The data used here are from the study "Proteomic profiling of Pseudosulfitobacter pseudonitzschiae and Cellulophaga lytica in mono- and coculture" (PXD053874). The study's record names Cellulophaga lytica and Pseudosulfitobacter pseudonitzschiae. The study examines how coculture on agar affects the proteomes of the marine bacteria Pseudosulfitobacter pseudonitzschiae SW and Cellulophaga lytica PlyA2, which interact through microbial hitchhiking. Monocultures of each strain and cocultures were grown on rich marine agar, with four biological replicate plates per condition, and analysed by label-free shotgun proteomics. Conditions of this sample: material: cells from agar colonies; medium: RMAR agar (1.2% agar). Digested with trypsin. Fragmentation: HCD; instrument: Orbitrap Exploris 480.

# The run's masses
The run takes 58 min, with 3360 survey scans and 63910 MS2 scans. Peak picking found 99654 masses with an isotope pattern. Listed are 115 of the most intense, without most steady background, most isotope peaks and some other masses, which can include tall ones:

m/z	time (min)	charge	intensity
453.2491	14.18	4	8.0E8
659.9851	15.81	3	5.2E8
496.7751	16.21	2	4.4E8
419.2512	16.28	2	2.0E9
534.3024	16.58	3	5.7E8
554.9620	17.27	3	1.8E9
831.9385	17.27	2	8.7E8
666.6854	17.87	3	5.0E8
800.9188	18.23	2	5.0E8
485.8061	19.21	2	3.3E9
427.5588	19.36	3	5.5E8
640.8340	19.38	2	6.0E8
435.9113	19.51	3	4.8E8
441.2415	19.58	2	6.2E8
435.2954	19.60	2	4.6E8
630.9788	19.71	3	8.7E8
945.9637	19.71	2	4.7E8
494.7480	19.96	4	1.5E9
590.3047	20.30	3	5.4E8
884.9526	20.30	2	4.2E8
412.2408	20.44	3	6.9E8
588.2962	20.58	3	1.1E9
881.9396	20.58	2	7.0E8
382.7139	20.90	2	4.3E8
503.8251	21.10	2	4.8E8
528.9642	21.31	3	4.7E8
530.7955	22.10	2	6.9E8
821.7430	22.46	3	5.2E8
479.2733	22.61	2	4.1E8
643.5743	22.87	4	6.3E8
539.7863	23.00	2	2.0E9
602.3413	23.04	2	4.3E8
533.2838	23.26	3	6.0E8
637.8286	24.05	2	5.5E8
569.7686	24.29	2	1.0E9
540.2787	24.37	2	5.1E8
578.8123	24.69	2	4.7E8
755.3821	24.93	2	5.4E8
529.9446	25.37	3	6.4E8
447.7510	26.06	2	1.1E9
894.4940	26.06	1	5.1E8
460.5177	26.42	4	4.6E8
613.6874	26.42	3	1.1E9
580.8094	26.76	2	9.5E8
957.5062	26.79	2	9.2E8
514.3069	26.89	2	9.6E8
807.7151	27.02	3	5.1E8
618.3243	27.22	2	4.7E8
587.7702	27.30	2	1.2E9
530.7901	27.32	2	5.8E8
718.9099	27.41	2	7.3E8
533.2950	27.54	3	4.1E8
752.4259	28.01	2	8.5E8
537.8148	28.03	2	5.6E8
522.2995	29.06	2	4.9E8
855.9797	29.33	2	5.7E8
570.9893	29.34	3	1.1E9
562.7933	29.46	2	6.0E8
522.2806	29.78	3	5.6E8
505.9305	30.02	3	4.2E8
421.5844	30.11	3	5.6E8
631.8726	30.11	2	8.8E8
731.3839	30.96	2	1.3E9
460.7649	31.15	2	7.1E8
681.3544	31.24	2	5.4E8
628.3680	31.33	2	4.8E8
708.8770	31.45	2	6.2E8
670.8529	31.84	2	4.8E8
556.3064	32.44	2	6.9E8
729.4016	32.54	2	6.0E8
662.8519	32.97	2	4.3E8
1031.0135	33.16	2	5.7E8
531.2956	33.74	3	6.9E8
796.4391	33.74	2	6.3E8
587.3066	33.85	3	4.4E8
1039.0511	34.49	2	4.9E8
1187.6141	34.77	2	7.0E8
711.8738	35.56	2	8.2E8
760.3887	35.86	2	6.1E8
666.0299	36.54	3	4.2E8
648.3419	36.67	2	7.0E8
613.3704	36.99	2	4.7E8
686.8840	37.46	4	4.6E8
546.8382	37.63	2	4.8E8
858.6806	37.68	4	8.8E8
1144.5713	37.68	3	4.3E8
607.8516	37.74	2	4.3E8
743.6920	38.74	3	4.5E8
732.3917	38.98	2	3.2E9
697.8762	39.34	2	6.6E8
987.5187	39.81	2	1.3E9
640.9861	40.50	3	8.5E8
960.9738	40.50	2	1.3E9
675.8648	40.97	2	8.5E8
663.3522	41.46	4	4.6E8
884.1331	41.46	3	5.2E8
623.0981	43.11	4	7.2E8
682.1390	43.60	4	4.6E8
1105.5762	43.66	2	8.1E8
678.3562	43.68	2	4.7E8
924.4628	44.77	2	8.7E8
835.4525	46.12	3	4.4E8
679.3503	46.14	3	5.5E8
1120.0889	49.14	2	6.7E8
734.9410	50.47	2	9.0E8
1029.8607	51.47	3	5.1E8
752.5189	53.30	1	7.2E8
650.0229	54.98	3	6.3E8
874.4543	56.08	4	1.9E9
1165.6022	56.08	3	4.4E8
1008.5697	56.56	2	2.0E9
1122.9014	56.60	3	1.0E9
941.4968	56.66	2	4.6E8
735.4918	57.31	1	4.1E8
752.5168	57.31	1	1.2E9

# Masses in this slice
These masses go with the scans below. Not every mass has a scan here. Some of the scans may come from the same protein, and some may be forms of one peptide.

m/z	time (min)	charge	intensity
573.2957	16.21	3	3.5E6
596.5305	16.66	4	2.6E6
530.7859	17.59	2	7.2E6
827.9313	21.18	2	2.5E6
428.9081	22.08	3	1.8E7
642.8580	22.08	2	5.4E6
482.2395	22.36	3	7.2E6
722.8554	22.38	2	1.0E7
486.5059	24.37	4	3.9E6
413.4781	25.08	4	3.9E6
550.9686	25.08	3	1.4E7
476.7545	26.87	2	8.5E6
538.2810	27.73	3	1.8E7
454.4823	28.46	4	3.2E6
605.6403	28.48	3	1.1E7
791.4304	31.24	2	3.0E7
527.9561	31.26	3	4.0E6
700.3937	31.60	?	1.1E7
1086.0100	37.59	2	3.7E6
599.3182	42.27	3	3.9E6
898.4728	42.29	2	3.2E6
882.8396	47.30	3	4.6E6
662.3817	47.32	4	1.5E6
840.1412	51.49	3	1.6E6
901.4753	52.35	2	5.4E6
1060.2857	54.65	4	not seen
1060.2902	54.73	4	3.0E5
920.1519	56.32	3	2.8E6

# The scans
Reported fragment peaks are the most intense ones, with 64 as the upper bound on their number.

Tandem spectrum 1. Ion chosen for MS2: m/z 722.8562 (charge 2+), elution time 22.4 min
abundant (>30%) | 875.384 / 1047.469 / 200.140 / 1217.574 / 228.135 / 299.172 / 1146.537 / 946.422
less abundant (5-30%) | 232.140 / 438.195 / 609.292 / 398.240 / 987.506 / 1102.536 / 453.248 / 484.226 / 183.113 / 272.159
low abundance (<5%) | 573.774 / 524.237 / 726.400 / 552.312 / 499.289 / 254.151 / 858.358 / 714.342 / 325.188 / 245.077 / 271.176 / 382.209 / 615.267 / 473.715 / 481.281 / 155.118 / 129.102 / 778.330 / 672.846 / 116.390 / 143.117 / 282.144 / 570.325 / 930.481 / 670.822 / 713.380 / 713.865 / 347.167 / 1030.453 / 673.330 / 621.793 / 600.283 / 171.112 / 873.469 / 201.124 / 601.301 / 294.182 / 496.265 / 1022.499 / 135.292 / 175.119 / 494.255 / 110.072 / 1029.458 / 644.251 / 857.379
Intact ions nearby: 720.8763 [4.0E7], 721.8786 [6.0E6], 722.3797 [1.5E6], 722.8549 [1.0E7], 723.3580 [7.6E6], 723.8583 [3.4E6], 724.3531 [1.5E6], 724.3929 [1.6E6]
Proposed peptide: NIAVTAPYMHDGR
Assignment confidence: near certain
Source protein: Cytochrome-c peroxidase (Celly_0909, F0RDJ3)
Fragment matches: 175.119 -> y1 +R | 232.140 -> y2 +G | 347.167 -> y3 +D | 484.226 -> y4 +H | 615.267 -> y5 +M | 778.330 -> y6 +Y | 875.384 -> y7 +P | 438.195 -> y7++ | 946.422 -> y8 +A | 473.715 -> y8++ | 1047.469 -> y9 +T | 524.237 -> y9++ | 1146.537 -> y10 +V | 573.774 -> y10++ | 1217.574 -> y11 +A | 609.292 -> y11++ | 228.135 -> b2 +NI | 299.172 -> b3 +A | 398.240 -> b4 +V | 499.289 -> b5 +T | 570.325 -> b6 +A | 857.379 -> y7-H2O | 858.358 -> y7-NH3 | 1029.458 -> y9-H2O | 600.283 -> y11-H2O++ | 282.144 -> b3-NH3 | 481.281 -> b5-H2O | 552.312 -> b6-H2O | 200.140 -> a2 | 271.176 -> a3 | 714.342 -> p-NH3++ | 143.117 -> internal AV-CO | 171.112 -> internal AV | 183.113 -> internal VT-H2O | 201.124 -> internal VT | 254.151 -> internal AVT-H2O | 272.159 -> internal AVT | 644.251 -> internal PYMHD | 110.072 -> imm(H)

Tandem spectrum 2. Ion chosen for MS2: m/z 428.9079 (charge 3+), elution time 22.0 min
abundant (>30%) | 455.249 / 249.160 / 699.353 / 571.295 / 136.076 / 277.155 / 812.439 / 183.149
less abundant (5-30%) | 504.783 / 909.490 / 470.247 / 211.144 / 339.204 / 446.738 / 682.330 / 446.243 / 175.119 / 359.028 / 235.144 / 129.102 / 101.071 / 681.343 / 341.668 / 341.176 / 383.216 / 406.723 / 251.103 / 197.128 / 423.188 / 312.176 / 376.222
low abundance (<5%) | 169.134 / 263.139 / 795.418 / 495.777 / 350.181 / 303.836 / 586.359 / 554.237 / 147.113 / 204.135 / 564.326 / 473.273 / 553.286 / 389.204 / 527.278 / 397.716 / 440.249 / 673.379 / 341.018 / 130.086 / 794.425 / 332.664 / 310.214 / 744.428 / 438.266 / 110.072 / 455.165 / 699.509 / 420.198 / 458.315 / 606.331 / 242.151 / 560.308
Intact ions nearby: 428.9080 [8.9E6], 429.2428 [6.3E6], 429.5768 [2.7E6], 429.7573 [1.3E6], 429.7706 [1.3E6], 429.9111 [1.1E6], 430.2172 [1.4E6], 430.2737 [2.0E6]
Proposed peptide: LYVPLQTSAHR
Assignment confidence: near certain
Source protein: Phosphoadenosine phosphosulfate reductase (Celly_1969, F0RD90)
Fragment matches: 175.119 -> y1 +R | 312.176 -> y2 +H | 383.216 -> y3 +A | 470.247 -> y4 +S | 571.295 -> y5 +T | 699.353 -> y6 +Q | 350.181 -> y6++ | 812.439 -> y7 +L | 406.723 -> y7++ | 909.490 -> y8 +P | 455.249 -> y8++ | 303.836 -> y8+++ | 504.783 -> y9++ +V | 277.155 -> b2 +LY | 376.222 -> b3 +V | 473.273 -> b4 +P | 586.359 -> b5 +L | 553.286 -> y5-H2O | 681.343 -> y6-H2O | 682.330 -> y6-NH3 | 341.176 -> y6-H2O++ | 341.668 -> y6-NH3++ | 794.425 -> y7-H2O | 795.418 -> y7-NH3 | 397.716 -> y7-H2O++ | 446.243 -> y8-H2O++ | 446.738 -> y8-NH3++ | 495.777 -> y9-H2O++ | 249.160 -> a2 | 169.134 -> internal VP-CO | 183.149 -> internal PL-CO | 197.128 -> internal VP | 211.144 -> internal PL | 235.144 -> internal YV-CO | 242.151 -> internal LQ | 263.139 -> internal YV | 310.214 -> internal VPL | 339.204 -> internal PLQ | 440.249 -> internal PLQT | 101.071 -> imm(Q) | 110.072 -> imm(H) | 136.076 -> imm(Y)

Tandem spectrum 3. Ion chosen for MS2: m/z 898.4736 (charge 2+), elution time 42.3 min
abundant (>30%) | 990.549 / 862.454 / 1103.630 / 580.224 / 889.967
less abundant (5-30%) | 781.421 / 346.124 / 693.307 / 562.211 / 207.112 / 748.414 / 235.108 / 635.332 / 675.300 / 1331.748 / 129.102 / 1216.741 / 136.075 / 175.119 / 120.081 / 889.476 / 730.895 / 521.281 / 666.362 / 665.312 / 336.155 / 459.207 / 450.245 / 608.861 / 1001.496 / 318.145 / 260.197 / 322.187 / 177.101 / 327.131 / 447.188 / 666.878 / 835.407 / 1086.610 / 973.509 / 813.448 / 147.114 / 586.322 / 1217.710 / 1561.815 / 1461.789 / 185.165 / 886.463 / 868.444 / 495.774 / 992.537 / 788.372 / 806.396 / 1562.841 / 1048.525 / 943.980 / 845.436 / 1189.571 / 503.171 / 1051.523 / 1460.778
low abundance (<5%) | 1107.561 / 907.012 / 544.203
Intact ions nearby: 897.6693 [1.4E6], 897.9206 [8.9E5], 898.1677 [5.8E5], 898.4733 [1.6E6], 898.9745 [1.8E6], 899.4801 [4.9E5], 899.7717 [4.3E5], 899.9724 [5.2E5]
Proposed peptide: SFTEDIIKNLNAQFR
Assignment confidence: near certain
Source protein: Phosphoadenosine phosphosulfate reductase (Celly_1969, F0RD90)
Fragment matches: 175.119 -> y1 +R | 322.187 -> y2 +F | 450.245 -> y3 +Q | 521.281 -> y4 +A | 635.332 -> y5 +N | 748.414 -> y6 +L | 862.454 -> y7 +N | 990.549 -> y8 +K | 495.774 -> y8++ | 1103.630 -> y9 +I | 608.861 -> y10++ +I | 1331.748 -> y11 +D | 666.362 -> y11++ | 1460.778 -> y12 +E | 730.895 -> y12++ | 1561.815 -> y13 +T | 781.421 -> y13++ | 235.108 -> b2 +SF | 336.155 -> b3 +T | 580.224 -> b5 +ED | 693.307 -> b6 +I | 806.396 -> b7 +I | 1048.525 -> b9 +KN | 845.436 -> y7-NH3 | 973.509 -> y8-NH3 | 1086.610 -> y9-NH3 | 318.145 -> b3-H2O | 447.188 -> b4-H2O | 562.211 -> b5-H2O | 675.300 -> b6-H2O | 788.372 -> b7-H2O | 207.112 -> a2 | 665.312 -> a6 | 889.476 -> p-H2O++ | 889.967 -> p-NH3++ | 346.124 -> internal TED | 459.207 -> internal TEDI | 120.081 -> imm(F) | 1461.789 -> y12 isotope

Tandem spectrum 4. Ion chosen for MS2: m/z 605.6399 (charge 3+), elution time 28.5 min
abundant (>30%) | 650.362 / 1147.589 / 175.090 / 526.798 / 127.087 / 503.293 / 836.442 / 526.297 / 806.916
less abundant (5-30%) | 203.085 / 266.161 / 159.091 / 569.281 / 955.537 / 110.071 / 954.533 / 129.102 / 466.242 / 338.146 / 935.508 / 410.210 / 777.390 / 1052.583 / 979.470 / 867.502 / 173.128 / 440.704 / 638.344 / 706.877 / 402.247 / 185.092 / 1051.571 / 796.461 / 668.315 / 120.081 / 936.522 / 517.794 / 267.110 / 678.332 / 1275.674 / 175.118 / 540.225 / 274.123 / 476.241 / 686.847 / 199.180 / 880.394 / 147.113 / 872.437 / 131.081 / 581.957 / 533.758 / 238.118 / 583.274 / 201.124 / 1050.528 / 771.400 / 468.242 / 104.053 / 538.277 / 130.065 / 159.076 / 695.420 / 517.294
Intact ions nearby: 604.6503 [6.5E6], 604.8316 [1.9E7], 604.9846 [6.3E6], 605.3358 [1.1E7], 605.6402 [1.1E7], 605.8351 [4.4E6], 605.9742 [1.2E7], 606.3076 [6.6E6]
Proposed peptide: AMAEHKPDVWFTNLR
Assignment confidence: near certain
Source protein: Phosphoadenosine phosphosulfate reductase (Celly_1969, F0RD90)
Fragment matches: 175.118 -> y1 +R | 402.247 -> y3 +NL | 503.293 -> y4 +T | 650.362 -> y5 +F | 836.442 -> y6 +W | 935.508 -> y7 +V | 1050.528 -> y8 +D | 1147.589 -> y9 +P | 1275.674 -> y10 +K | 638.344 -> y10++ | 706.877 -> y11++ +H | 771.400 -> y12++ +E | 806.916 -> y13++ +A | 538.277 -> y13+++ | 872.437 -> y14++ +M | 581.957 -> y14+++ | 203.085 -> b2 +AM | 274.123 -> b3 +A | 540.225 -> b5 +EH | 668.315 -> b6 +K | 880.394 -> b8 +PD | 440.704 -> b8++ | 979.470 -> b9 +V | 583.274 -> b10++ +W | 410.210 -> y6-NH3++ | 175.090 -> a2 | 266.161 -> internal HK | 267.110 -> internal EH | 338.146 -> internal AEH | 466.242 -> internal AEHK | 104.053 -> imm(M) | 110.071 -> imm(H) | 120.081 -> imm(F) | 159.091 -> imm(W)

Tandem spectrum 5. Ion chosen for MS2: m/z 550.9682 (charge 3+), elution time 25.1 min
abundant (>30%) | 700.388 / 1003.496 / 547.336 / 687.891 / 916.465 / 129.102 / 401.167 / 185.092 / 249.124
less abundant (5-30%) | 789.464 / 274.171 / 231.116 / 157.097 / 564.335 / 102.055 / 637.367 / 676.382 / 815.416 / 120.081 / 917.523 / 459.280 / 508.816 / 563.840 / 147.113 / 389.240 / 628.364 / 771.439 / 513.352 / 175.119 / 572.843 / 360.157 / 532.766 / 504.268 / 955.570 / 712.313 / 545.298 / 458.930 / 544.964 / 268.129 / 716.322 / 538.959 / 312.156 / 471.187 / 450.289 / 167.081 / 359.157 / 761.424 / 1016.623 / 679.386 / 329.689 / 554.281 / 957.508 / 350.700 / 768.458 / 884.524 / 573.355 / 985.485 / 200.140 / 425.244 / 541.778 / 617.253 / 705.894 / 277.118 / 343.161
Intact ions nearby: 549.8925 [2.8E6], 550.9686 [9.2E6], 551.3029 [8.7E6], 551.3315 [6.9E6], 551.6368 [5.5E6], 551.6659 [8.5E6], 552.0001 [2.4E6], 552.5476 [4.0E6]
Proposed peptide: EFTEQVKLEPFKR
Assignment confidence: near certain
Source protein: Phosphoadenosine phosphosulfate reductase (Celly_1969, F0RD90)
Fragment matches: 175.119 -> y1 +R | 547.336 -> y4 +PFK | 274.171 -> y4++ | 676.382 -> y5 +E | 789.464 -> y6 +L | 459.280 -> y7++ +K | 1016.623 -> y8 +V | 508.816 -> y8++ | 572.843 -> y9++ +Q | 637.367 -> y10++ +E | 425.244 -> y10+++ | 687.891 -> y11++ +T | 458.930 -> y11+++ | 761.424 -> y12++ +F | 277.118 -> b2 +EF | 329.689 -> y5-H2O++ | 563.840 -> y9-H2O++ | 564.335 -> y9-NH3++ | 628.364 -> y10-H2O++ | 360.157 -> b3-H2O | 617.253 -> b5-H2O | 716.322 -> b6-H2O | 957.508 -> b8-H2O | 102.055 -> a1 | 249.124 -> a2 | 544.964 -> p-H2O+++ | 359.157 -> internal TEQ | 120.081 -> imm(F) | 545.298 -> p-H2O+++ isotope
Further peaks fit a co-eluting peptide: IKNDLIAIEEPIKR [z=3] - 513.352 -> y4 | 768.458 -> b7 | 771.439 -> y6 | 884.524 -> y7

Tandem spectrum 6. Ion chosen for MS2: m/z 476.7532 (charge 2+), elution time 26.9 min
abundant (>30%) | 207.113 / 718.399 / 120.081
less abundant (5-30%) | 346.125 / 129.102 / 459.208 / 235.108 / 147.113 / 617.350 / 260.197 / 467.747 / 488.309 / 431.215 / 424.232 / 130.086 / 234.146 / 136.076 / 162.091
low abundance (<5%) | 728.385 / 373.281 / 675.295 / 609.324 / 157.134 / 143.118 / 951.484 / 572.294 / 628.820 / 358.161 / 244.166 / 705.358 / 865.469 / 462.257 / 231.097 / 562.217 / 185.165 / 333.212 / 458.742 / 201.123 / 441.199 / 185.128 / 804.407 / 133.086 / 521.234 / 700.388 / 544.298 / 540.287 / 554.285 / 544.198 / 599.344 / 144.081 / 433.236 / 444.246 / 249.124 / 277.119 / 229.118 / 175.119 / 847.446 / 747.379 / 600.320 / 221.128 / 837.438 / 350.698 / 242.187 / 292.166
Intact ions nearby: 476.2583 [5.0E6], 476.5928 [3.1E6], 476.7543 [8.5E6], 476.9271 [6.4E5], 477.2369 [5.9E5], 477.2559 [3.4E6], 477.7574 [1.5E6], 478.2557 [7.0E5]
Compared with scan 3, this peptide measures about 843.44 Da lighter. Recurring here: scan 3's b2. Moved by the same mass: that scan's y8 to 147.113 (y1 here), y9 to 260.197 (y2 here), y11 to 488.309 (y4 here), y12 to 617.350 (y5 here).
Proposed peptide: SFTEDIIK
Assignment confidence: near certain
Source protein: Phosphoadenosine phosphosulfate reductase (Celly_1969, F0RD90)
Fragment matches: 147.113 -> y1 +K | 260.197 -> y2 +I | 373.281 -> y3 +I | 488.309 -> y4 +D | 617.350 -> y5 +E | 718.399 -> y6 +T | 865.469 -> y7 +F | 433.236 -> y7++ | 235.108 -> b2 +SF | 129.102 -> y1-H2O | 130.086 -> y1-NH3 | 242.187 -> y2-H2O | 599.344 -> y5-H2O | 600.320 -> y5-NH3 | 700.388 -> y6-H2O | 350.698 -> y6-H2O++ | 424.232 -> y7-H2O++ | 562.217 -> b5-H2O | 675.295 -> b6-H2O | 207.113 -> a2 | 467.747 -> p-H2O++ | 201.123 -> internal DI-CO | 221.128 -> internal FT-CO | 229.118 -> internal DI | 231.097 -> internal TE | 249.124 -> internal FT | 346.125 -> internal TED | 358.161 -> internal EDI | 459.208 -> internal TEDI | 120.081 -> imm(F)
Further peaks fit a co-eluting peptide: LAYKNDLFEVSK [z=3] - 185.128 -> b2 | 234.146 -> y2 | 333.212 -> y3 | 462.257 -> y4 | 609.324 -> y5 | 705.358 -> b6 | 837.438 -> y7 | 951.484 -> y8

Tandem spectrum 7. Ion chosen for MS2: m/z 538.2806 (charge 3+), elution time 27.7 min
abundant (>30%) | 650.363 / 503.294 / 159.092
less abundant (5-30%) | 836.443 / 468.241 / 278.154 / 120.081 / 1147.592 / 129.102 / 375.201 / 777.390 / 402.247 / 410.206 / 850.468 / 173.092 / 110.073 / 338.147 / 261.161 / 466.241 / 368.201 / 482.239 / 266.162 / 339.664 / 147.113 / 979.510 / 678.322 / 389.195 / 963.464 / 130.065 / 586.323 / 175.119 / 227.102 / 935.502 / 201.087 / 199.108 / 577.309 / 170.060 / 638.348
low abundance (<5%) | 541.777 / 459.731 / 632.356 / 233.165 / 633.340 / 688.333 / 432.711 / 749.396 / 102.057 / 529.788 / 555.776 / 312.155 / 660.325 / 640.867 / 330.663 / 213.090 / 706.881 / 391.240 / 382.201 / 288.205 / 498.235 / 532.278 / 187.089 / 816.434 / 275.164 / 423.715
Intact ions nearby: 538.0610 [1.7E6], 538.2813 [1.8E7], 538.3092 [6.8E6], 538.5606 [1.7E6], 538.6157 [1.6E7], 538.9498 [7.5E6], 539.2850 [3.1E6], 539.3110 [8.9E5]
Relative to scan 4, the neutral mass is about 202.08 Da lighter. Recurring here: that scan's y1, y3, y4, y5, y6, y9, y10++ and y11++. Moved by the same mass, divided by the ion's charge: scan 4's b5 to 338.147 (b3 here), b6 to 466.241 (b4 here), b8 to 678.322 (b6 here), b8++ to 339.664 (b6++ here), b9 to 777.390 (b7 here).
Proposed peptide: AEHKPDVWFTNLR
Assignment confidence: near certain
Source protein: Phosphoadenosine phosphosulfate reductase (Celly_1969, F0RD90)
Fragment matches: 175.119 -> y1 +R | 288.205 -> y2 +L | 402.247 -> y3 +N | 503.294 -> y4 +T | 650.363 -> y5 +F | 836.443 -> y6 +W | 1147.592 -> y9 +PDV | 638.348 -> y10++ +K | 706.881 -> y11++ +H | 201.087 -> b2 +AE | 338.147 -> b3 +H | 466.241 -> b4 +K | 678.322 -> b6 +PD | 339.664 -> b6++ | 777.390 -> b7 +V | 389.195 -> b7++ | 963.464 -> b8 +W | 482.239 -> b8++ | 555.776 -> b9++ +F | 632.356 -> y5-H2O | 633.340 -> y5-NH3 | 330.663 -> b6-H2O++ | 173.092 -> a2 | 749.396 -> a7 | 532.278 -> p-H2O+++ | 266.162 -> internal HK | 312.155 -> internal PDV | 498.235 -> internal PDVW | 102.057 -> imm(E) | 110.073 -> imm(H) | 120.081 -> imm(F) | 159.092 -> imm(W)

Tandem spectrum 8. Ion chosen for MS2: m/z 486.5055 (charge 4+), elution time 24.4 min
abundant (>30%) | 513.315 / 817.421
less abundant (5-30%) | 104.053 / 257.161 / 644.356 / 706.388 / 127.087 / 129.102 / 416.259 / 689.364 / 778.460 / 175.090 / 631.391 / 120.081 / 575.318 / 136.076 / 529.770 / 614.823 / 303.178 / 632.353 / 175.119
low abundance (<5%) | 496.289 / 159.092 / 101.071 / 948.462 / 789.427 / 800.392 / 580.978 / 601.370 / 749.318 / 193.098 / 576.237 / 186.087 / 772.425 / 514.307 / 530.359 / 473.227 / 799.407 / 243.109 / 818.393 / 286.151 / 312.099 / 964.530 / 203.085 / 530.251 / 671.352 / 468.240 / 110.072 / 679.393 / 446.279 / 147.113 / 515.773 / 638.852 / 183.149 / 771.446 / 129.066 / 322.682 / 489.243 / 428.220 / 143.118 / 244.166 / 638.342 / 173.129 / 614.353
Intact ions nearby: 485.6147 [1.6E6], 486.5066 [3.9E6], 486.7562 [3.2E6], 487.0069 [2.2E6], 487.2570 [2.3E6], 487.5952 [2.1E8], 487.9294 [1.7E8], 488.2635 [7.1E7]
Relative to scan 4, the neutral mass is about 128.10 Da heavier. Recurring here: that scan's b2. Shifted by that mass, divided by the ion's charge: that scan's y4 to 631.391 (y5 here), y5 to 778.460 (y6 here), y6 to 964.530 (y7 here), y13+++ to 580.978 (y14+++ here).
Proposed peptide: AMAEHKPDVWFTNLRK
Assignment confidence: very likely
Source protein: Phosphoadenosine phosphosulfate reductase (Celly_1969, F0RD90)
Fragment matches: 147.113 -> y1 +K | 631.391 -> y5 | 778.460 -> y6 +F | 964.530 -> y7 +W | 638.342 -> y10++ +PDV | 580.978 -> y14+++ | 203.085 -> b2 +AM | 129.102 -> y1-H2O | 513.315 -> y4-NH3 | 257.161 -> y4-NH3++ | 614.353 -> y5-NH3 | 175.090 -> a2 | 104.053 -> imm(M) | 110.072 -> imm(H) | 120.081 -> imm(F) | 159.092 -> imm(W)

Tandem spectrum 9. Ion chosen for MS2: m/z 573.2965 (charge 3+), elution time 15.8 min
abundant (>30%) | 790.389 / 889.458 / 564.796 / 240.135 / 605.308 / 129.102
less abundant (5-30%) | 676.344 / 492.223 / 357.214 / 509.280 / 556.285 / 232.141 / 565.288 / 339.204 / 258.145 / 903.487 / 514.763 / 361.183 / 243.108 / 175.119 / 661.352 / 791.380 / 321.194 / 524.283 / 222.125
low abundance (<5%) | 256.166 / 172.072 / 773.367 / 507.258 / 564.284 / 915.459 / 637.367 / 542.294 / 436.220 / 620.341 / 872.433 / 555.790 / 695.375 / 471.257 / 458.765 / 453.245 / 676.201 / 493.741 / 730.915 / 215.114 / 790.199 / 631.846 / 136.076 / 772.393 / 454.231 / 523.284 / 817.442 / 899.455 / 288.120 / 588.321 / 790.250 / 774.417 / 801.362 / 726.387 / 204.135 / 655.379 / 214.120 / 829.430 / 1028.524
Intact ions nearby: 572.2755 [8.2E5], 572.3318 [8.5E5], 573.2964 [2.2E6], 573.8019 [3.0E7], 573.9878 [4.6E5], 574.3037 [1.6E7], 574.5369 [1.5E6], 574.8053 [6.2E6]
Proposed peptide: not identified
Part of the spectrum fits: EKVNALMEGR [z=2] - 175.119 -> y1 | 232.141 -> y2 | 258.145 -> b2 | 357.214 -> b3 | 361.183 -> y3 | 471.257 -> b4 | 492.223 -> y4 | 542.294 -> b5 | 605.308 -> y5 | 655.379 -> b6 | 676.344 -> y6 | 790.389 -> y7 | 889.458 -> y8 | 915.459 -> b8

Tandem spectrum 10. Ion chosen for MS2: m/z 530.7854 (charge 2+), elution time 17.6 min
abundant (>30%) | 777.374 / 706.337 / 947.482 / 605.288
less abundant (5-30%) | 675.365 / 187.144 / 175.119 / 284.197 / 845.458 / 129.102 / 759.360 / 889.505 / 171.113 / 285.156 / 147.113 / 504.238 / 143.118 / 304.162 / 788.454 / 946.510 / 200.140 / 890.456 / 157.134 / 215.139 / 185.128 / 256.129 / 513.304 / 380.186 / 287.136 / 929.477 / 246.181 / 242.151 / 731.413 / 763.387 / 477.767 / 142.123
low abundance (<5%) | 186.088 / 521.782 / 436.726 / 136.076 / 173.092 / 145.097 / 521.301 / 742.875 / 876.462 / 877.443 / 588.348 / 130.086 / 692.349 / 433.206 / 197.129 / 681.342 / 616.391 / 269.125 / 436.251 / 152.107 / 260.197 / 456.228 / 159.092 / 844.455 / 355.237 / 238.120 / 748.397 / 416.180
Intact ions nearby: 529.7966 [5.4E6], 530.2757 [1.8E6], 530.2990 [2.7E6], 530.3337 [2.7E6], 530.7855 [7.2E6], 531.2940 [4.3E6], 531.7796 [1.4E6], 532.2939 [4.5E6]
Proposed peptide: LGIATTAEER
Assignment confidence: near certain
Source protein: Cytochrome-c peroxidase (Celly_0909, F0RDJ3)
Fragment matches: 175.119 -> y1 +R | 304.162 -> y2 +E | 433.206 -> y3 +E | 504.238 -> y4 +A | 605.288 -> y5 +T | 706.337 -> y6 +T | 777.374 -> y7 +A | 890.456 -> y8 +I | 947.482 -> y9 +G | 171.113 -> b2 +LG | 284.197 -> b3 +I | 355.237 -> b4 +A | 287.136 -> y2-NH3 | 416.180 -> y3-NH3 | 759.360 -> y7-H2O | 380.186 -> y7-H2O++ | 436.726 -> y8-H2O++ | 929.477 -> y9-H2O | 143.118 -> a2 | 521.782 -> p-H2O++ | 145.097 -> internal AT-CO | 157.134 -> internal IA-CO | 173.092 -> internal AT | 185.128 -> internal IA | 242.151 -> internal GIA

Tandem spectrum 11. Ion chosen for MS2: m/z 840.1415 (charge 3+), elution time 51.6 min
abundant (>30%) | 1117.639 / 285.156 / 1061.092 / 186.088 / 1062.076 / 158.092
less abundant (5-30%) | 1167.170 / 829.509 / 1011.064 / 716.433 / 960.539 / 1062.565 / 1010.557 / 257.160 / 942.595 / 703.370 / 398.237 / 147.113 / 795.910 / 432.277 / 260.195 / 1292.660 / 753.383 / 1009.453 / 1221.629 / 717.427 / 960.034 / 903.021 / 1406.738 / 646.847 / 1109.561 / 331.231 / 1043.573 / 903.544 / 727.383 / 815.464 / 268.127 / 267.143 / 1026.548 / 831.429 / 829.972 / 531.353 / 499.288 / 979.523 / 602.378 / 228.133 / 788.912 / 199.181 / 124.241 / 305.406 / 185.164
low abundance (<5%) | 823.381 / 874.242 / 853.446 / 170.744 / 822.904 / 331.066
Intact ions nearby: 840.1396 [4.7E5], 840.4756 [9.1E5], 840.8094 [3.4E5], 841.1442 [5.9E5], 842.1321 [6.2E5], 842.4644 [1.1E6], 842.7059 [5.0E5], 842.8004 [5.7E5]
Proposed peptide: NAVITTNFRPYEVAILNAVTAIK
Assignment confidence: near certain
Source protein: Phosphoadenosine phosphosulfate reductase (Celly_1969, F0RD90)
Fragment matches: 147.113 -> y1 +K | 260.195 -> y2 +I | 331.231 -> y3 +A | 432.277 -> y4 +T | 531.353 -> y5 +V | 602.378 -> y6 +A | 716.433 -> y7 +N | 829.509 -> y8 +L | 942.595 -> y9 +I | 903.021 -> y16++ | 960.034 -> y17++ +N | 1010.557 -> y18++ +T | 1061.092 -> y19++ +T | 1117.639 -> y20++ +I | 1167.170 -> y21++ +V | 186.088 -> b2 +NA | 285.156 -> b3 +V | 398.237 -> b4 +I | 499.288 -> b5 +T | 753.383 -> b13++ | 788.912 -> b14++ +A | 267.143 -> b3-H2O | 268.127 -> b3-NH3 | 158.092 -> a2 | 257.160 -> a3 | 228.133 -> internal LN | 1011.064 -> y18++ isotope

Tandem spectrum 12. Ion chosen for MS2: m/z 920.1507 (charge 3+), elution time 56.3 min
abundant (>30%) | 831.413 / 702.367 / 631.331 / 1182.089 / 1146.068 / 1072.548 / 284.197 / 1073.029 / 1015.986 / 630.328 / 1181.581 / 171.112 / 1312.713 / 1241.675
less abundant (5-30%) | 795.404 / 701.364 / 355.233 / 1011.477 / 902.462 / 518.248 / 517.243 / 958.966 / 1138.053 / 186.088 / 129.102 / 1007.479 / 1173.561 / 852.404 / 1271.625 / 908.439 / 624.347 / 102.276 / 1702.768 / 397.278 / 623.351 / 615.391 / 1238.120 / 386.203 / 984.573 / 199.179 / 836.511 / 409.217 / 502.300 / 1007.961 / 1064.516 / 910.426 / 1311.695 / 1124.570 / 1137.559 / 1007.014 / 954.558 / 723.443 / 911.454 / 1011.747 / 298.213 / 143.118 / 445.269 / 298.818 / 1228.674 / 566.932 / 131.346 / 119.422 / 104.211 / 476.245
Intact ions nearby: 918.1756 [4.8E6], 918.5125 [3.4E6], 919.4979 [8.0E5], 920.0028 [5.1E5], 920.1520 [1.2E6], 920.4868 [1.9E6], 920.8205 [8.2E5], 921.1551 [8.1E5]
Proposed peptide: VAIIAFLNTLTDNTFLTDERFSEK
Assignment confidence: near certain
Source protein: Cytochrome-c peroxidase (Celly_0909, F0RDJ3)
Fragment matches: 795.404 -> y6 | 910.426 -> y7 +D | 1011.477 -> y8 +T | 1124.570 -> y9 +L | 1271.625 -> y10 +F | 1702.768 -> y14 | 908.439 -> y15++ +L | 958.966 -> y16++ +T | 1015.986 -> y17++ +N | 1072.548 -> y18++ +L | 1146.068 -> y19++ +F | 1181.581 -> y20++ +A | 1238.120 -> y21++ +I | 171.112 -> b2 +VA | 284.197 -> b3 +I | 397.278 -> b4 +I | 615.391 -> b6 +AF | 129.102 -> y1-H2O | 1007.479 -> y17-NH3++ | 1137.559 -> y19-NH3++ | 143.118 -> a2 | 298.213 -> internal AII | 1138.053 -> y19-NH3++ isotope | 1182.089 -> y20++ isotope

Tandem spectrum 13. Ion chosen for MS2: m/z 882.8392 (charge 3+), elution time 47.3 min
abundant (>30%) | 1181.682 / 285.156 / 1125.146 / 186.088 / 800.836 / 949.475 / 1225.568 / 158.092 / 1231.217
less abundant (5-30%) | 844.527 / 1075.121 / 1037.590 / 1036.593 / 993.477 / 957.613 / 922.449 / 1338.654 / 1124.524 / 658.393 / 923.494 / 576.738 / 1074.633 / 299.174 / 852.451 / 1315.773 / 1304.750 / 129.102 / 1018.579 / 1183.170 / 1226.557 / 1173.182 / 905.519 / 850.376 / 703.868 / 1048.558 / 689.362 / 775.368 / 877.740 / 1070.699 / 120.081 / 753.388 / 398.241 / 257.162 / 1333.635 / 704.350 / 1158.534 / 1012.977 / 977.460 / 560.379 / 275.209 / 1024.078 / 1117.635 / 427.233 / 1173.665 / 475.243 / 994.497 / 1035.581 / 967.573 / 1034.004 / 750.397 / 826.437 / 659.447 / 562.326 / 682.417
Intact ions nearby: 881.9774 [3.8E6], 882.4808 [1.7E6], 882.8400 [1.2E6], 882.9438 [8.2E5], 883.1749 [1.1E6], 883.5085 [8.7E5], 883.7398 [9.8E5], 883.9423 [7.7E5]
Relative to scan 11, this peptide measures about 128.09 Da heavier. Recurring here: that scan's b2, b3, b4 and b13++. Shifted by that mass: that scan's y1 to 275.209 (y2 here), y4 to 560.379 (y5 here), y5 to 659.447 (y6 here), y7 to 844.527 (y8 here), y8 to 957.613 (y9 here).
Proposed peptide: NAVITTNFRPYEVAILNAVTAIKK
Assignment confidence: near certain
Source protein: Phosphoadenosine phosphosulfate reductase (Celly_1969, F0RD90)
Fragment matches: 275.209 -> y2 +KK | 560.379 -> y5 +TAI | 659.447 -> y6 +V | 844.527 -> y8 +NA | 957.613 -> y9 +L | 1070.699 -> y10 +I | 1125.146 -> y20++ | 1181.682 -> y21++ +I | 1231.217 -> y22++ +V | 186.088 -> b2 +NA | 285.156 -> b3 +V | 398.241 -> b4 +I | 753.388 -> b13++ | 129.102 -> y1-H2O | 158.092 -> a2 | 257.162 -> a3 | 120.081 -> imm(F)
Further peaks fit a co-eluting peptide: GAIGQLTMAFANEWAGK [z=2] - 299.174 -> b4 | 427.233 -> b5 | 922.449 -> y8 | 993.477 -> y9 | 1124.524 -> y10 | 1225.568 -> y11 | 1338.654 -> y12

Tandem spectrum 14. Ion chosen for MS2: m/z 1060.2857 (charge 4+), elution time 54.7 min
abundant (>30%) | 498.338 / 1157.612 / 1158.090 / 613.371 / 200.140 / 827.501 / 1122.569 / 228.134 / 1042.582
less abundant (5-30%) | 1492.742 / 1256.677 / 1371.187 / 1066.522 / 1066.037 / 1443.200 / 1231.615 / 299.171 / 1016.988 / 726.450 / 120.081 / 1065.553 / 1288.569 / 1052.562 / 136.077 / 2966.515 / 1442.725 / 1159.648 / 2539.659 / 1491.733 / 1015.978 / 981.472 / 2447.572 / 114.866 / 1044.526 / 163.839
Proposed peptide: NIAVTAPYMHDGRFGSLEAVLAFYDSGVVDSQTLDPLLR
Assignment confidence: very likely
Source protein: Cytochrome-c peroxidase (Celly_0909, F0RDJ3)
Fragment matches: 498.338 -> y4 | 613.371 -> y5 +D | 726.450 -> y6 +L | 827.501 -> y7 +T | 1042.582 -> y9 +SQ | 1157.612 -> y10 +D | 1256.677 -> y11 +V | 228.134 -> b2 +NI | 299.171 -> b3 +A | 1015.978 -> b19++ | 1491.733 -> b28++ | 200.140 -> a2 | 120.081 -> imm(F) | 136.077 -> imm(Y)

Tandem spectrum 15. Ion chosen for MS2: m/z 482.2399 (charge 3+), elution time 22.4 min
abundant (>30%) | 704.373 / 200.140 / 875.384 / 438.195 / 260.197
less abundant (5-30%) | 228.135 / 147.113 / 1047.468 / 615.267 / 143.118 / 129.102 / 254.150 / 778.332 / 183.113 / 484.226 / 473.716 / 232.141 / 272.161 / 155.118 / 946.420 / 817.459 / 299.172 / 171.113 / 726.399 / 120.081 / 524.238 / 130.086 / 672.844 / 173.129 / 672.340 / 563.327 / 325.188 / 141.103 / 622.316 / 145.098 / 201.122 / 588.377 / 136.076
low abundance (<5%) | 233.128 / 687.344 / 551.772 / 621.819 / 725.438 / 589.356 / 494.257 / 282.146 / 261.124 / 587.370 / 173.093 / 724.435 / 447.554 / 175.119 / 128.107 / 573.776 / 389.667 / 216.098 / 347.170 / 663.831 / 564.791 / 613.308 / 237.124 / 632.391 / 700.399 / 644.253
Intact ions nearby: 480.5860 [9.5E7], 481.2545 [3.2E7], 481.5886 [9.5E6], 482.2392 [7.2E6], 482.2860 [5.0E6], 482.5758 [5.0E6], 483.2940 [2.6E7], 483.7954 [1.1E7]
Same neutral mass as scan 1, at another charge and at about the same time. Recurring here: scan 1's y6, y7, y7++, y8, y8++, y9, y9++ and y10++.
Proposed peptide: NIAVTAPYMHDGR
Assignment confidence: near certain
Source protein: Cytochrome-c peroxidase (Celly_0909, F0RDJ3)
Fragment matches: 175.119 -> y1 +R | 232.141 -> y2 +G | 347.170 -> y3 +D | 484.226 -> y4 +H | 615.267 -> y5 +M | 778.332 -> y6 +Y | 389.667 -> y6++ | 875.384 -> y7 +P | 438.195 -> y7++ | 946.420 -> y8 +A | 473.716 -> y8++ | 1047.468 -> y9 +T | 524.238 -> y9++ | 573.776 -> y10++ +V | 228.135 -> b2 +NI | 299.172 -> b3 +A | 282.146 -> b3-NH3 | 200.140 -> a2 | 143.118 -> internal AV-CO | 145.098 -> internal TA-CO | 171.113 -> internal AV | 173.093 -> internal TA | 173.129 -> internal VT-CO | 183.113 -> internal VT-H2O | 201.122 -> internal VT | 233.128 -> internal PY-CO | 254.150 -> internal AVT-H2O | 261.124 -> internal PY | 272.161 -> internal AVT | 644.253 -> internal PYMHD | 136.076 -> imm(Y)

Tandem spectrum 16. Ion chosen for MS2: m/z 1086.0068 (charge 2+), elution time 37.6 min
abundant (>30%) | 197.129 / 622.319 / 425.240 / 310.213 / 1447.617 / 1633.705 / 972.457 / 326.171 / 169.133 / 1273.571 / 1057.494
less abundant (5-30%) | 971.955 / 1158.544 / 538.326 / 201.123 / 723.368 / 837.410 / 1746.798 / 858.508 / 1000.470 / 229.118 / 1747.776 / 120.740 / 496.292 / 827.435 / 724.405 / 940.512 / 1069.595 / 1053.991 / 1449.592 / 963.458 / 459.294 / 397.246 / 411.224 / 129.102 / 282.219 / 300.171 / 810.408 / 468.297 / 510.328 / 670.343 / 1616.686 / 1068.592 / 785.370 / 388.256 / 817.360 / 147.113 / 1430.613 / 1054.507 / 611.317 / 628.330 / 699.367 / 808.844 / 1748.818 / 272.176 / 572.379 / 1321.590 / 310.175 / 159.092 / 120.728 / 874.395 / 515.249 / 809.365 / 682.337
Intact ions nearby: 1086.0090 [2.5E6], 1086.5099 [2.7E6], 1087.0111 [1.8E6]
Proposed peptide: DIPVIWC[+71.0371]DTGYNTPNTYK
Assignment confidence: very likely
Source protein: Phosphoadenosine phosphosulfate reductase (Celly_1969, F0RD90)
Fragment matches: 147.113 -> y1 +K | 310.175 -> y2 +Y | 411.224 -> y3 +T | 622.319 -> y5 +PN | 723.368 -> y6 +T | 837.410 -> y7 +N | 1000.470 -> y8 +Y | 1057.494 -> y9 +G | 1158.544 -> y10 +T | 1273.571 -> y11 +D | 1447.617 -> y12 +C[+71.0371] | 1633.705 -> y13 +W | 971.955 -> y16++ +PVI | 229.118 -> b2 +DI | 326.171 -> b3 +P | 425.240 -> b4 +V | 538.326 -> b5 +I | 724.405 -> b6 +W | 129.102 -> y1-H2O | 808.844 -> y13-NH3++ | 201.123 -> a2 | 397.246 -> a4 | 510.328 -> a5 | 169.133 -> internal PV-CO | 197.129 -> internal PV | 272.176 -> internal IW-CO | 300.171 -> internal IW | 310.213 -> internal IPV | 496.292 -> internal PVIW | 670.343 -> internal PVIWC[+71.0371] | 785.370 -> internal PVIWC[+71.0371]D | 159.092 -> imm(W) | 972.457 -> y16++ isotope

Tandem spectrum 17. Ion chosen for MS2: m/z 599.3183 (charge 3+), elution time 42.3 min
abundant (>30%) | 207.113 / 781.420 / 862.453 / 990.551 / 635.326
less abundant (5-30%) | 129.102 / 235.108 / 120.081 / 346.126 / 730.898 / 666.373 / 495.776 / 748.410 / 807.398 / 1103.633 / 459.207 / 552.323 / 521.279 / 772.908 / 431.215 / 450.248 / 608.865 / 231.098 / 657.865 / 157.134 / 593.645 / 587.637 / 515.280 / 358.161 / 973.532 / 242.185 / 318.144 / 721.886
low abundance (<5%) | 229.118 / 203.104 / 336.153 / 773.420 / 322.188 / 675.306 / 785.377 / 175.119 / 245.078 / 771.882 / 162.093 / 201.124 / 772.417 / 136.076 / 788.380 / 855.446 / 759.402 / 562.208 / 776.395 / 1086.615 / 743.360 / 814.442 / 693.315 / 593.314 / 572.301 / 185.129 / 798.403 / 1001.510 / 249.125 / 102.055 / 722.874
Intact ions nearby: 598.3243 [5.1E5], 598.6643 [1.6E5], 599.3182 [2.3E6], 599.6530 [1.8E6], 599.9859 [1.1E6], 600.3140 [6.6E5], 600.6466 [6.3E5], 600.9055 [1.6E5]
The same neutral mass as scan 3, in a different charge state and at about the same time. Shared peaks include that scan's y7, y8, y8++, y9, y10++, y11++, y12++ and y13++.
Proposed peptide: SFTEDIIKNLNAQFR
Assignment confidence: near certain
Source protein: Phosphoadenosine phosphosulfate reductase (Celly_1969, F0RD90)
Fragment matches: 175.119 -> y1 +R | 322.188 -> y2 +F | 450.248 -> y3 +Q | 521.279 -> y4 +A | 635.326 -> y5 +N | 748.410 -> y6 +L | 862.453 -> y7 +N | 990.551 -> y8 +K | 495.776 -> y8++ | 1103.633 -> y9 +I | 552.323 -> y9++ | 608.865 -> y10++ +I | 666.373 -> y11++ +D | 730.898 -> y12++ +E | 781.420 -> y13++ +T | 235.108 -> b2 +SF | 336.153 -> b3 +T | 693.315 -> b6 +EDI | 973.532 -> y8-NH3 | 1086.615 -> y9-NH3 | 657.865 -> y11-NH3++ | 721.886 -> y12-H2O++ | 772.417 -> y13-H2O++ | 772.908 -> y13-NH3++ | 318.144 -> b3-H2O | 562.208 -> b5-H2O | 675.306 -> b6-H2O | 788.380 -> b7-H2O | 572.301 -> b10-H2O++ | 207.113 -> a2 | 593.314 -> p-H2O+++ | 593.645 -> p-NH3+++ | 201.124 -> internal DI-CO | 203.104 -> internal TE-CO | 229.118 -> internal DI | 231.098 -> internal TE | 242.185 -> internal IK | 245.078 -> internal ED | 249.125 -> internal FT | 346.126 -> internal TED | 358.161 -> internal EDI | 459.207 -> internal TEDI | 102.055 -> imm(E) | 120.081 -> imm(F)

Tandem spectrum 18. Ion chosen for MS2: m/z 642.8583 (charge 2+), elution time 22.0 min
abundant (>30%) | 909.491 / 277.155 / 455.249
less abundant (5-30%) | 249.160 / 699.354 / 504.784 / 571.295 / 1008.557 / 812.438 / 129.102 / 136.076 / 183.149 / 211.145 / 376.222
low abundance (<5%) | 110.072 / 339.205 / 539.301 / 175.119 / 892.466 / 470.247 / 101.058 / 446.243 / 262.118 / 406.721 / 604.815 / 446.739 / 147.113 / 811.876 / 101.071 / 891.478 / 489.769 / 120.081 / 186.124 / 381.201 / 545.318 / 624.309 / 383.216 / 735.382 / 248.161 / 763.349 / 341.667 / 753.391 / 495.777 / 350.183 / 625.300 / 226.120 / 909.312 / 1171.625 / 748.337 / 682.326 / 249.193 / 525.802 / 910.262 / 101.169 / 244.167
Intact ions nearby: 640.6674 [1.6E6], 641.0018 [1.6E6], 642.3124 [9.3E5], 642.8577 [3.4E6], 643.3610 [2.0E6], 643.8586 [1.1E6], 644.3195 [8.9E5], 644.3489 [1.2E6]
The same neutral mass as scan 2, at another charge and at about the same time. Shared peaks include scan 2's y5, y6, y6++, y7, y7++, y8, y8++ and y9++.
Proposed peptide: LYVPLQTSAHR
Assignment confidence: near certain
Source protein: Phosphoadenosine phosphosulfate reductase (Celly_1969, F0RD90)
Fragment matches: 175.119 -> y1 +R | 383.216 -> y3 +AH | 470.247 -> y4 +S | 571.295 -> y5 +T | 699.354 -> y6 +Q | 350.183 -> y6++ | 812.438 -> y7 +L | 406.721 -> y7++ | 909.491 -> y8 +P | 455.249 -> y8++ | 1008.557 -> y9 +V | 504.784 -> y9++ | 1171.625 -> y10 +Y | 277.155 -> b2 +LY | 376.222 -> b3 +V | 682.326 -> y6-NH3 | 341.667 -> y6-NH3++ | 891.478 -> y8-H2O | 892.466 -> y8-NH3 | 446.243 -> y8-H2O++ | 446.739 -> y8-NH3++ | 495.777 -> y9-H2O++ | 249.160 -> a2 | 183.149 -> internal PL-CO | 211.145 -> internal PL | 339.205 -> internal PLQ | 101.071 -> imm(Q) | 110.072 -> imm(H) | 136.076 -> imm(Y)

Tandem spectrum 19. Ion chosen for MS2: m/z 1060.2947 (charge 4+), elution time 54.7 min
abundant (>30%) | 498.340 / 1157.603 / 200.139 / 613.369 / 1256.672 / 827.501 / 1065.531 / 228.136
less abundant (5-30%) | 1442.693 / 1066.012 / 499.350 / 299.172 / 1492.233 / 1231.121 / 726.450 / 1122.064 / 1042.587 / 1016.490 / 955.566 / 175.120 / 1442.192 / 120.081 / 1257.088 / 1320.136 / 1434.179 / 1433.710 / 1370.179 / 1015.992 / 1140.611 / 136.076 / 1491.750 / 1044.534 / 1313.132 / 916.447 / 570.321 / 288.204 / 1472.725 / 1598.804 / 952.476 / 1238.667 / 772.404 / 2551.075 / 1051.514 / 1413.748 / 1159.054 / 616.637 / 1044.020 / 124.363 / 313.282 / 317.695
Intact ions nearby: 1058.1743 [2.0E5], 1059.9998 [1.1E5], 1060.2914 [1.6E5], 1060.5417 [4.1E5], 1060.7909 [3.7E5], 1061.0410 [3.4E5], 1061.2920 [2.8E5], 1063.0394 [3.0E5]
The same precursor as scan 14 and at about the same time. Recurring here: that scan's b28++, y4, y5, y6, y7, y9, y10 and y11.
Proposed peptide: NIAVTAPYMHDGRFGSLEAVLAFYDSGVVDSQTLDPLLR
Assignment confidence: very likely
Source protein: Cytochrome-c peroxidase (Celly_0909, F0RDJ3)
Fragment matches: 175.120 -> y1 +R | 288.204 -> y2 +L | 498.340 -> y4 +PL | 613.369 -> y5 +D | 726.450 -> y6 +L | 827.501 -> y7 +T | 955.566 -> y8 +Q | 1042.587 -> y9 +S | 1157.603 -> y10 +D | 1256.672 -> y11 +V | 228.136 -> b2 +NI | 299.172 -> b3 +A | 570.321 -> b6 +VTA | 1015.992 -> b19++ | 1065.531 -> b20++ +V | 1122.064 -> b21++ +L | 1231.121 -> b23++ +AF | 1370.179 -> b25++ +YD | 1442.192 -> b27++ +SG | 1491.750 -> b28++ +V | 1598.804 -> b30++ +VD | 1140.611 -> y10-NH3 | 1238.667 -> y11-H2O | 200.139 -> a2 | 120.081 -> imm(F) | 136.076 -> imm(Y) | 1016.490 -> b19++ isotope | 1442.693 -> b27++ isotope

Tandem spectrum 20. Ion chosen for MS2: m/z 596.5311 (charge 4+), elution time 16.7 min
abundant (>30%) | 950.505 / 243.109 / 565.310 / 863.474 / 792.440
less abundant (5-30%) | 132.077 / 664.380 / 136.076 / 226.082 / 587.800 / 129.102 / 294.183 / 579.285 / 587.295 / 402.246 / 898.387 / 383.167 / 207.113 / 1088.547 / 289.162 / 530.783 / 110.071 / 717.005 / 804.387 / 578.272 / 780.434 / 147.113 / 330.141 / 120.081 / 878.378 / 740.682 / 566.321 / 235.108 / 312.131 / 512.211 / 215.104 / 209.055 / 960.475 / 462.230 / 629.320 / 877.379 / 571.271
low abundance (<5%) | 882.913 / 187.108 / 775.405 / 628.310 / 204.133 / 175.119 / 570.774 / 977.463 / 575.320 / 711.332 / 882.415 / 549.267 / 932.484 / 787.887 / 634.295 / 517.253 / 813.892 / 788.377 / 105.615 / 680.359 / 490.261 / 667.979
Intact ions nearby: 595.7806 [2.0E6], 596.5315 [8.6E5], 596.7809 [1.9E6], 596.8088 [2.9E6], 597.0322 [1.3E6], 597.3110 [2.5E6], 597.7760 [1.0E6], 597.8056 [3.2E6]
Proposed peptide: YAFTHHGHTFSHGVNDLEGTR
Assignment confidence: near certain
Source protein: Cytochrome-c peroxidase (Celly_0909, F0RDJ3)
Fragment matches: 175.119 -> y1 +R | 462.230 -> y4 +EGT | 575.320 -> y5 +L | 804.387 -> y7 +ND | 960.475 -> y9 +GV | 549.267 -> y10++ +H | 813.892 -> y15++ | 882.415 -> y16++ +H | 634.295 -> y17+++ +H | 667.979 -> y18+++ +T | 717.005 -> y19+++ +F | 740.682 -> y20+++ +A | 235.108 -> b2 +YA | 207.113 -> a2 | 110.071 -> imm(H) | 120.081 -> imm(F) | 136.076 -> imm(Y) | 882.913 -> y16++ isotope
Further peaks fit a co-eluting peptide: NQSAQVYLNR [z=2] - 243.109 -> b2 | 289.162 -> y2 | 330.141 -> b3 | 402.246 -> y3 | 565.310 -> y4 | 664.380 -> y5 | 792.440 -> y6 | 863.474 -> y7 | 950.505 -> y8

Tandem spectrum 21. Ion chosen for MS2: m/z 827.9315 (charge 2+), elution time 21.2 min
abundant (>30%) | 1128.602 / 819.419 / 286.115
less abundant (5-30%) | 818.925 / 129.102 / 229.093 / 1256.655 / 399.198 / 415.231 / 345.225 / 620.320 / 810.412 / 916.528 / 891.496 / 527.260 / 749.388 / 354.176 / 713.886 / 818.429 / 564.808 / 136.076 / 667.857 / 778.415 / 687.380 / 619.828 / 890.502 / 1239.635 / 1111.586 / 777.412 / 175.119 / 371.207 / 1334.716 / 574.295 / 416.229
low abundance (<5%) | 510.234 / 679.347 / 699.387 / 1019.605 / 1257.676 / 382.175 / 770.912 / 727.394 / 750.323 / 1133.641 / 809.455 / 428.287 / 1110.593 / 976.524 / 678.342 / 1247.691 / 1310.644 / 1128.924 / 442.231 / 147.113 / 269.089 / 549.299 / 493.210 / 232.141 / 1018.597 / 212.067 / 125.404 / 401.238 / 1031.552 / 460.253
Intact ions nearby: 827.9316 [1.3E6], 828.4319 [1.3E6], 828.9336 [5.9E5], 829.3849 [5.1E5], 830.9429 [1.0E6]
Proposed peptide: NNGLQPN(+0.98)TKLNDLGR
Assignment confidence: near certain
Source protein: Cytochrome-c peroxidase (Celly_0909, F0RDJ3)
Fragment matches: 175.119 -> y1 +R | 232.141 -> y2 +G | 345.225 -> y3 +L | 460.253 -> y4 +D | 574.295 -> y5 +N | 687.380 -> y6 +L | 916.528 -> y8 +TK | 1031.552 -> y9 +N(+0.98) | 1128.602 -> y10 +P | 564.808 -> y10++ | 1256.655 -> y11 +Q | 713.886 -> y13++ +GL | 770.912 -> y14++ +N | 229.093 -> b2 +NN | 286.115 -> b3 +G | 399.198 -> b4 +L | 527.260 -> b5 +Q | 1310.644 -> b12 | 1110.593 -> y10-H2O | 1111.586 -> y10-NH3 | 1239.635 -> y11-NH3 | 619.828 -> y11-H2O++ | 620.320 -> y11-NH3++ | 212.067 -> b2-NH3 | 269.089 -> b3-NH3 | 382.175 -> b4-NH3 | 510.234 -> b5-NH3 | 371.207 -> a4 | 818.925 -> p-H2O++ | 819.419 -> p-NH3++ | 442.231 -> internal PN(+0.98)TK

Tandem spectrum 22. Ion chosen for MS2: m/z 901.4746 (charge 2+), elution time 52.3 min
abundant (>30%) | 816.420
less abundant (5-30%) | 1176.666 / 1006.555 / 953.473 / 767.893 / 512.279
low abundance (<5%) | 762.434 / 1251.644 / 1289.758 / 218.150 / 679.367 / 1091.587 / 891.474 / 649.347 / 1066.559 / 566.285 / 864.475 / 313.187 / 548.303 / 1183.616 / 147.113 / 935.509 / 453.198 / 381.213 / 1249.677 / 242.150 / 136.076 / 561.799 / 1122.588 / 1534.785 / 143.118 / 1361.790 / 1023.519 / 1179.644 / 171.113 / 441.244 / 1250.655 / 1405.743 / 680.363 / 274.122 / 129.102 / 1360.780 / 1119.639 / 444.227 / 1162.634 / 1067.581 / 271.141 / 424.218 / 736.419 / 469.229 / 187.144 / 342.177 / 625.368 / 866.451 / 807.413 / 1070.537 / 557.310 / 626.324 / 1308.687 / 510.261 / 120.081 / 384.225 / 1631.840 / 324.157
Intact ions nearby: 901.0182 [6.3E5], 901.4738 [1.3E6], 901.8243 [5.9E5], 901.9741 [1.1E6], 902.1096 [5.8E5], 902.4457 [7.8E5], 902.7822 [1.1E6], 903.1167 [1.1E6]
Proposed peptide: GIPPEEIISWAVEYAK
Assignment confidence: near certain
Source protein: Phosphoadenosine phosphosulfate reductase (Celly_1969, F0RD90)
Fragment matches: 147.113 -> y1 +K | 218.150 -> y2 +A | 381.213 -> y3 +Y | 510.261 -> y4 +E | 680.363 -> y6 +AV | 866.451 -> y7 +W | 953.473 -> y8 +S | 1066.559 -> y9 +I | 1179.644 -> y10 +I | 1308.687 -> y11 +E | 1534.785 -> y13 +PE | 767.893 -> y13++ | 1631.840 -> y14 +P | 816.420 -> y14++ | 171.113 -> b2 +GI | 1122.588 -> b10 | 129.102 -> y1-H2O | 807.413 -> y14-H2O++ | 143.118 -> a2 | 324.157 -> internal PPE | 453.198 -> internal PPEE | 469.229 -> internal PEEI | 566.285 -> internal PPEEI | 679.367 -> internal PPEEII | 136.076 -> imm(Y)
Further peaks fit a co-eluting peptide: AMAIGLAEAGANIIGVSASLELTGSSVAK [z=3] - 274.122 -> b3 | 444.227 -> b5 | 548.303 -> y6 | 557.310 -> b6 | 762.434 -> y8 | 891.474 -> y9 | 1070.537 -> b12 | 1162.634 -> y12 | 1183.616 -> b13

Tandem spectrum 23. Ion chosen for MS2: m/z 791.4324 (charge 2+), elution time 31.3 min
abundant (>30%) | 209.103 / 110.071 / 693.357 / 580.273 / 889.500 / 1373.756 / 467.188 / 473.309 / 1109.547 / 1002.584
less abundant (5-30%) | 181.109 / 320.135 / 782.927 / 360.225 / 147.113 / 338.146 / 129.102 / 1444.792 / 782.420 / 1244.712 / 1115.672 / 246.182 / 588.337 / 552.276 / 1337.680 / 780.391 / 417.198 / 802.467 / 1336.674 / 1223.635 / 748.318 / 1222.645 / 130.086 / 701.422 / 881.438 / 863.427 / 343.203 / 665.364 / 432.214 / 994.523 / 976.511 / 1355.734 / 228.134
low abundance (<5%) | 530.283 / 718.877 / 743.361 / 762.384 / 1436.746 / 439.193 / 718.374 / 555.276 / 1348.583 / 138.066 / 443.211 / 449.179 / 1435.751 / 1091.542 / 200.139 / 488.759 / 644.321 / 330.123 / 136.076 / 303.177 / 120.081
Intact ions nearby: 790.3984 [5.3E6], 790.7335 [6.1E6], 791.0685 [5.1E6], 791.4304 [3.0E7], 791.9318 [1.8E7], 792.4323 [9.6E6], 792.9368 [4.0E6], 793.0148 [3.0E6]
Proposed peptide: HAEELISTLDLNVK
Assignment confidence: near certain
Source protein: Phosphoadenosine phosphosulfate reductase (Celly_1969, F0RD90)
Fragment matches: 147.113 -> y1 +K | 246.182 -> y2 +V | 360.225 -> y3 +N | 473.309 -> y4 +L | 588.337 -> y5 +D | 701.422 -> y6 +L | 802.467 -> y7 +T | 889.500 -> y8 +S | 1002.584 -> y9 +I | 1115.672 -> y10 +L | 1244.712 -> y11 +E | 1373.756 -> y12 +E | 1444.792 -> y13 +A | 209.103 -> b2 +HA | 338.146 -> b3 +E | 467.188 -> b4 +E | 580.273 -> b5 +L | 693.357 -> b6 +I | 780.391 -> b7 +S | 881.438 -> b8 +T | 994.523 -> b9 +L | 1109.547 -> b10 +D | 555.276 -> b10++ | 1336.674 -> b12 +LN | 1435.751 -> b13 +V | 718.374 -> b13++ | 129.102 -> y1-H2O | 130.086 -> y1-NH3 | 1355.734 -> y12-H2O | 320.135 -> b3-H2O | 449.179 -> b4-H2O | 762.384 -> b7-H2O | 863.427 -> b8-H2O | 432.214 -> b8-H2O++ | 976.511 -> b9-H2O | 488.759 -> b9-H2O++ | 1091.542 -> b10-H2O | 181.109 -> a2 | 439.193 -> a4 | 552.276 -> a5 | 665.364 -> a6 | 782.420 -> p-H2O++ | 200.139 -> internal LN-CO | 228.134 -> internal LN | 417.198 -> internal STLD | 443.211 -> internal AEEL | 110.071 -> imm(H) | 718.877 -> b13++ isotope | 782.927 -> p-H2O++ isotope | 1337.680 -> b12 isotope | 1436.746 -> b13 isotope

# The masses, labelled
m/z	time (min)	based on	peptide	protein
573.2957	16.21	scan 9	unknown	-
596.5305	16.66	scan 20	YAFTHHGHTFSHGVNDLEGTR	Cytochrome-c peroxidase (F0RDJ3)
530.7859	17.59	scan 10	LGIATTAEER	Cytochrome-c peroxidase (F0RDJ3)
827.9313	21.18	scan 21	NNGLQPN(+0.98)TKLNDLGR	Cytochrome-c peroxidase (F0RDJ3)
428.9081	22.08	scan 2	LYVPLQTSAHR	Phosphoadenosine phosphosulfate reductase (F0RD90)
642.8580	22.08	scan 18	LYVPLQTSAHR	Phosphoadenosine phosphosulfate reductase (F0RD90)
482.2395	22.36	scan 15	NIAVTAPYMHDGR	Cytochrome-c peroxidase (F0RDJ3)
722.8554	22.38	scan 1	NIAVTAPYMHDGR	Cytochrome-c peroxidase (F0RDJ3)
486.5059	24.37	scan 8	AMAEHKPDVWFTNLRK	Phosphoadenosine phosphosulfate reductase (F0RD90)
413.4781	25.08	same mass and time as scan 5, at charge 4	EFTEQVKLEPFKR	Phosphoadenosine phosphosulfate reductase (F0RD90)
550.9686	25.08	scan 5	EFTEQVKLEPFKR	Phosphoadenosine phosphosulfate reductase (F0RD90)
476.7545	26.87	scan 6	SFTEDIIK	Phosphoadenosine phosphosulfate reductase (F0RD90)
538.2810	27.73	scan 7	AEHKPDVWFTNLR	Phosphoadenosine phosphosulfate reductase (F0RD90)
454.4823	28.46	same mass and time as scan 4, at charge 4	AMAEHKPDVWFTNLR	Phosphoadenosine phosphosulfate reductase (F0RD90)
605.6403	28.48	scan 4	AMAEHKPDVWFTNLR	Phosphoadenosine phosphosulfate reductase (F0RD90)
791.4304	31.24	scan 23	HAEELISTLDLNVK	Phosphoadenosine phosphosulfate reductase (F0RD90)
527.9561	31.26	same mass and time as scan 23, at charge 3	HAEELISTLDLNVK	Phosphoadenosine phosphosulfate reductase (F0RD90)
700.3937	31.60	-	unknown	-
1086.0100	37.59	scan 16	DIPVIWC[+71.0371]DTGYNTPNTYK	Phosphoadenosine phosphosulfate reductase (F0RD90)
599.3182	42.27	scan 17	SFTEDIIKNLNAQFR	Phosphoadenosine phosphosulfate reductase (F0RD90)
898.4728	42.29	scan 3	SFTEDIIKNLNAQFR	Phosphoadenosine phosphosulfate reductase (F0RD90)
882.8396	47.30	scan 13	NAVITTNFRPYEVAILNAVTAIKK	Phosphoadenosine phosphosulfate reductase (F0RD90)
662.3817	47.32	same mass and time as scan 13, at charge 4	NAVITTNFRPYEVAILNAVTAIKK	Phosphoadenosine phosphosulfate reductase (F0RD90)
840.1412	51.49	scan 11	NAVITTNFRPYEVAILNAVTAIK	Phosphoadenosine phosphosulfate reductase (F0RD90)
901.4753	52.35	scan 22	GIPPEEIISWAVEYAK	Phosphoadenosine phosphosulfate reductase (F0RD90)
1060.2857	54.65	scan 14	NIAVTAPYMHDGRFGSLEAVLAFYDSGVVDSQTLDPLLR	Cytochrome-c peroxidase (F0RDJ3)
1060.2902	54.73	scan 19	NIAVTAPYMHDGRFGSLEAVLAFYDSGVVDSQTLDPLLR	Cytochrome-c peroxidase (F0RDJ3)
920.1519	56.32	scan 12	VAIIAFLNTLTDNTFLTDERFSEK	Cytochrome-c peroxidase (F0RDJ3)

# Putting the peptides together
- Scans 1, 10, 12, 14, 15, 19, 20 and 21: 6 peptides of Cytochrome-c peroxidase (Celly_0909, F0RDJ3). These scans cover residues 74-94, 225-239, 259-297 and 302-335 of its 335 residues.
- Scans 2, 3, 4, 5, 6, 7, 8, 11, 13, 16, 17, 18, 22 and 23: 12 peptides of Phosphoadenosine phosphosulfate reductase (Celly_1969, F0RD90). These scans cover residues 2-99 and 115-143 of its 207 residues.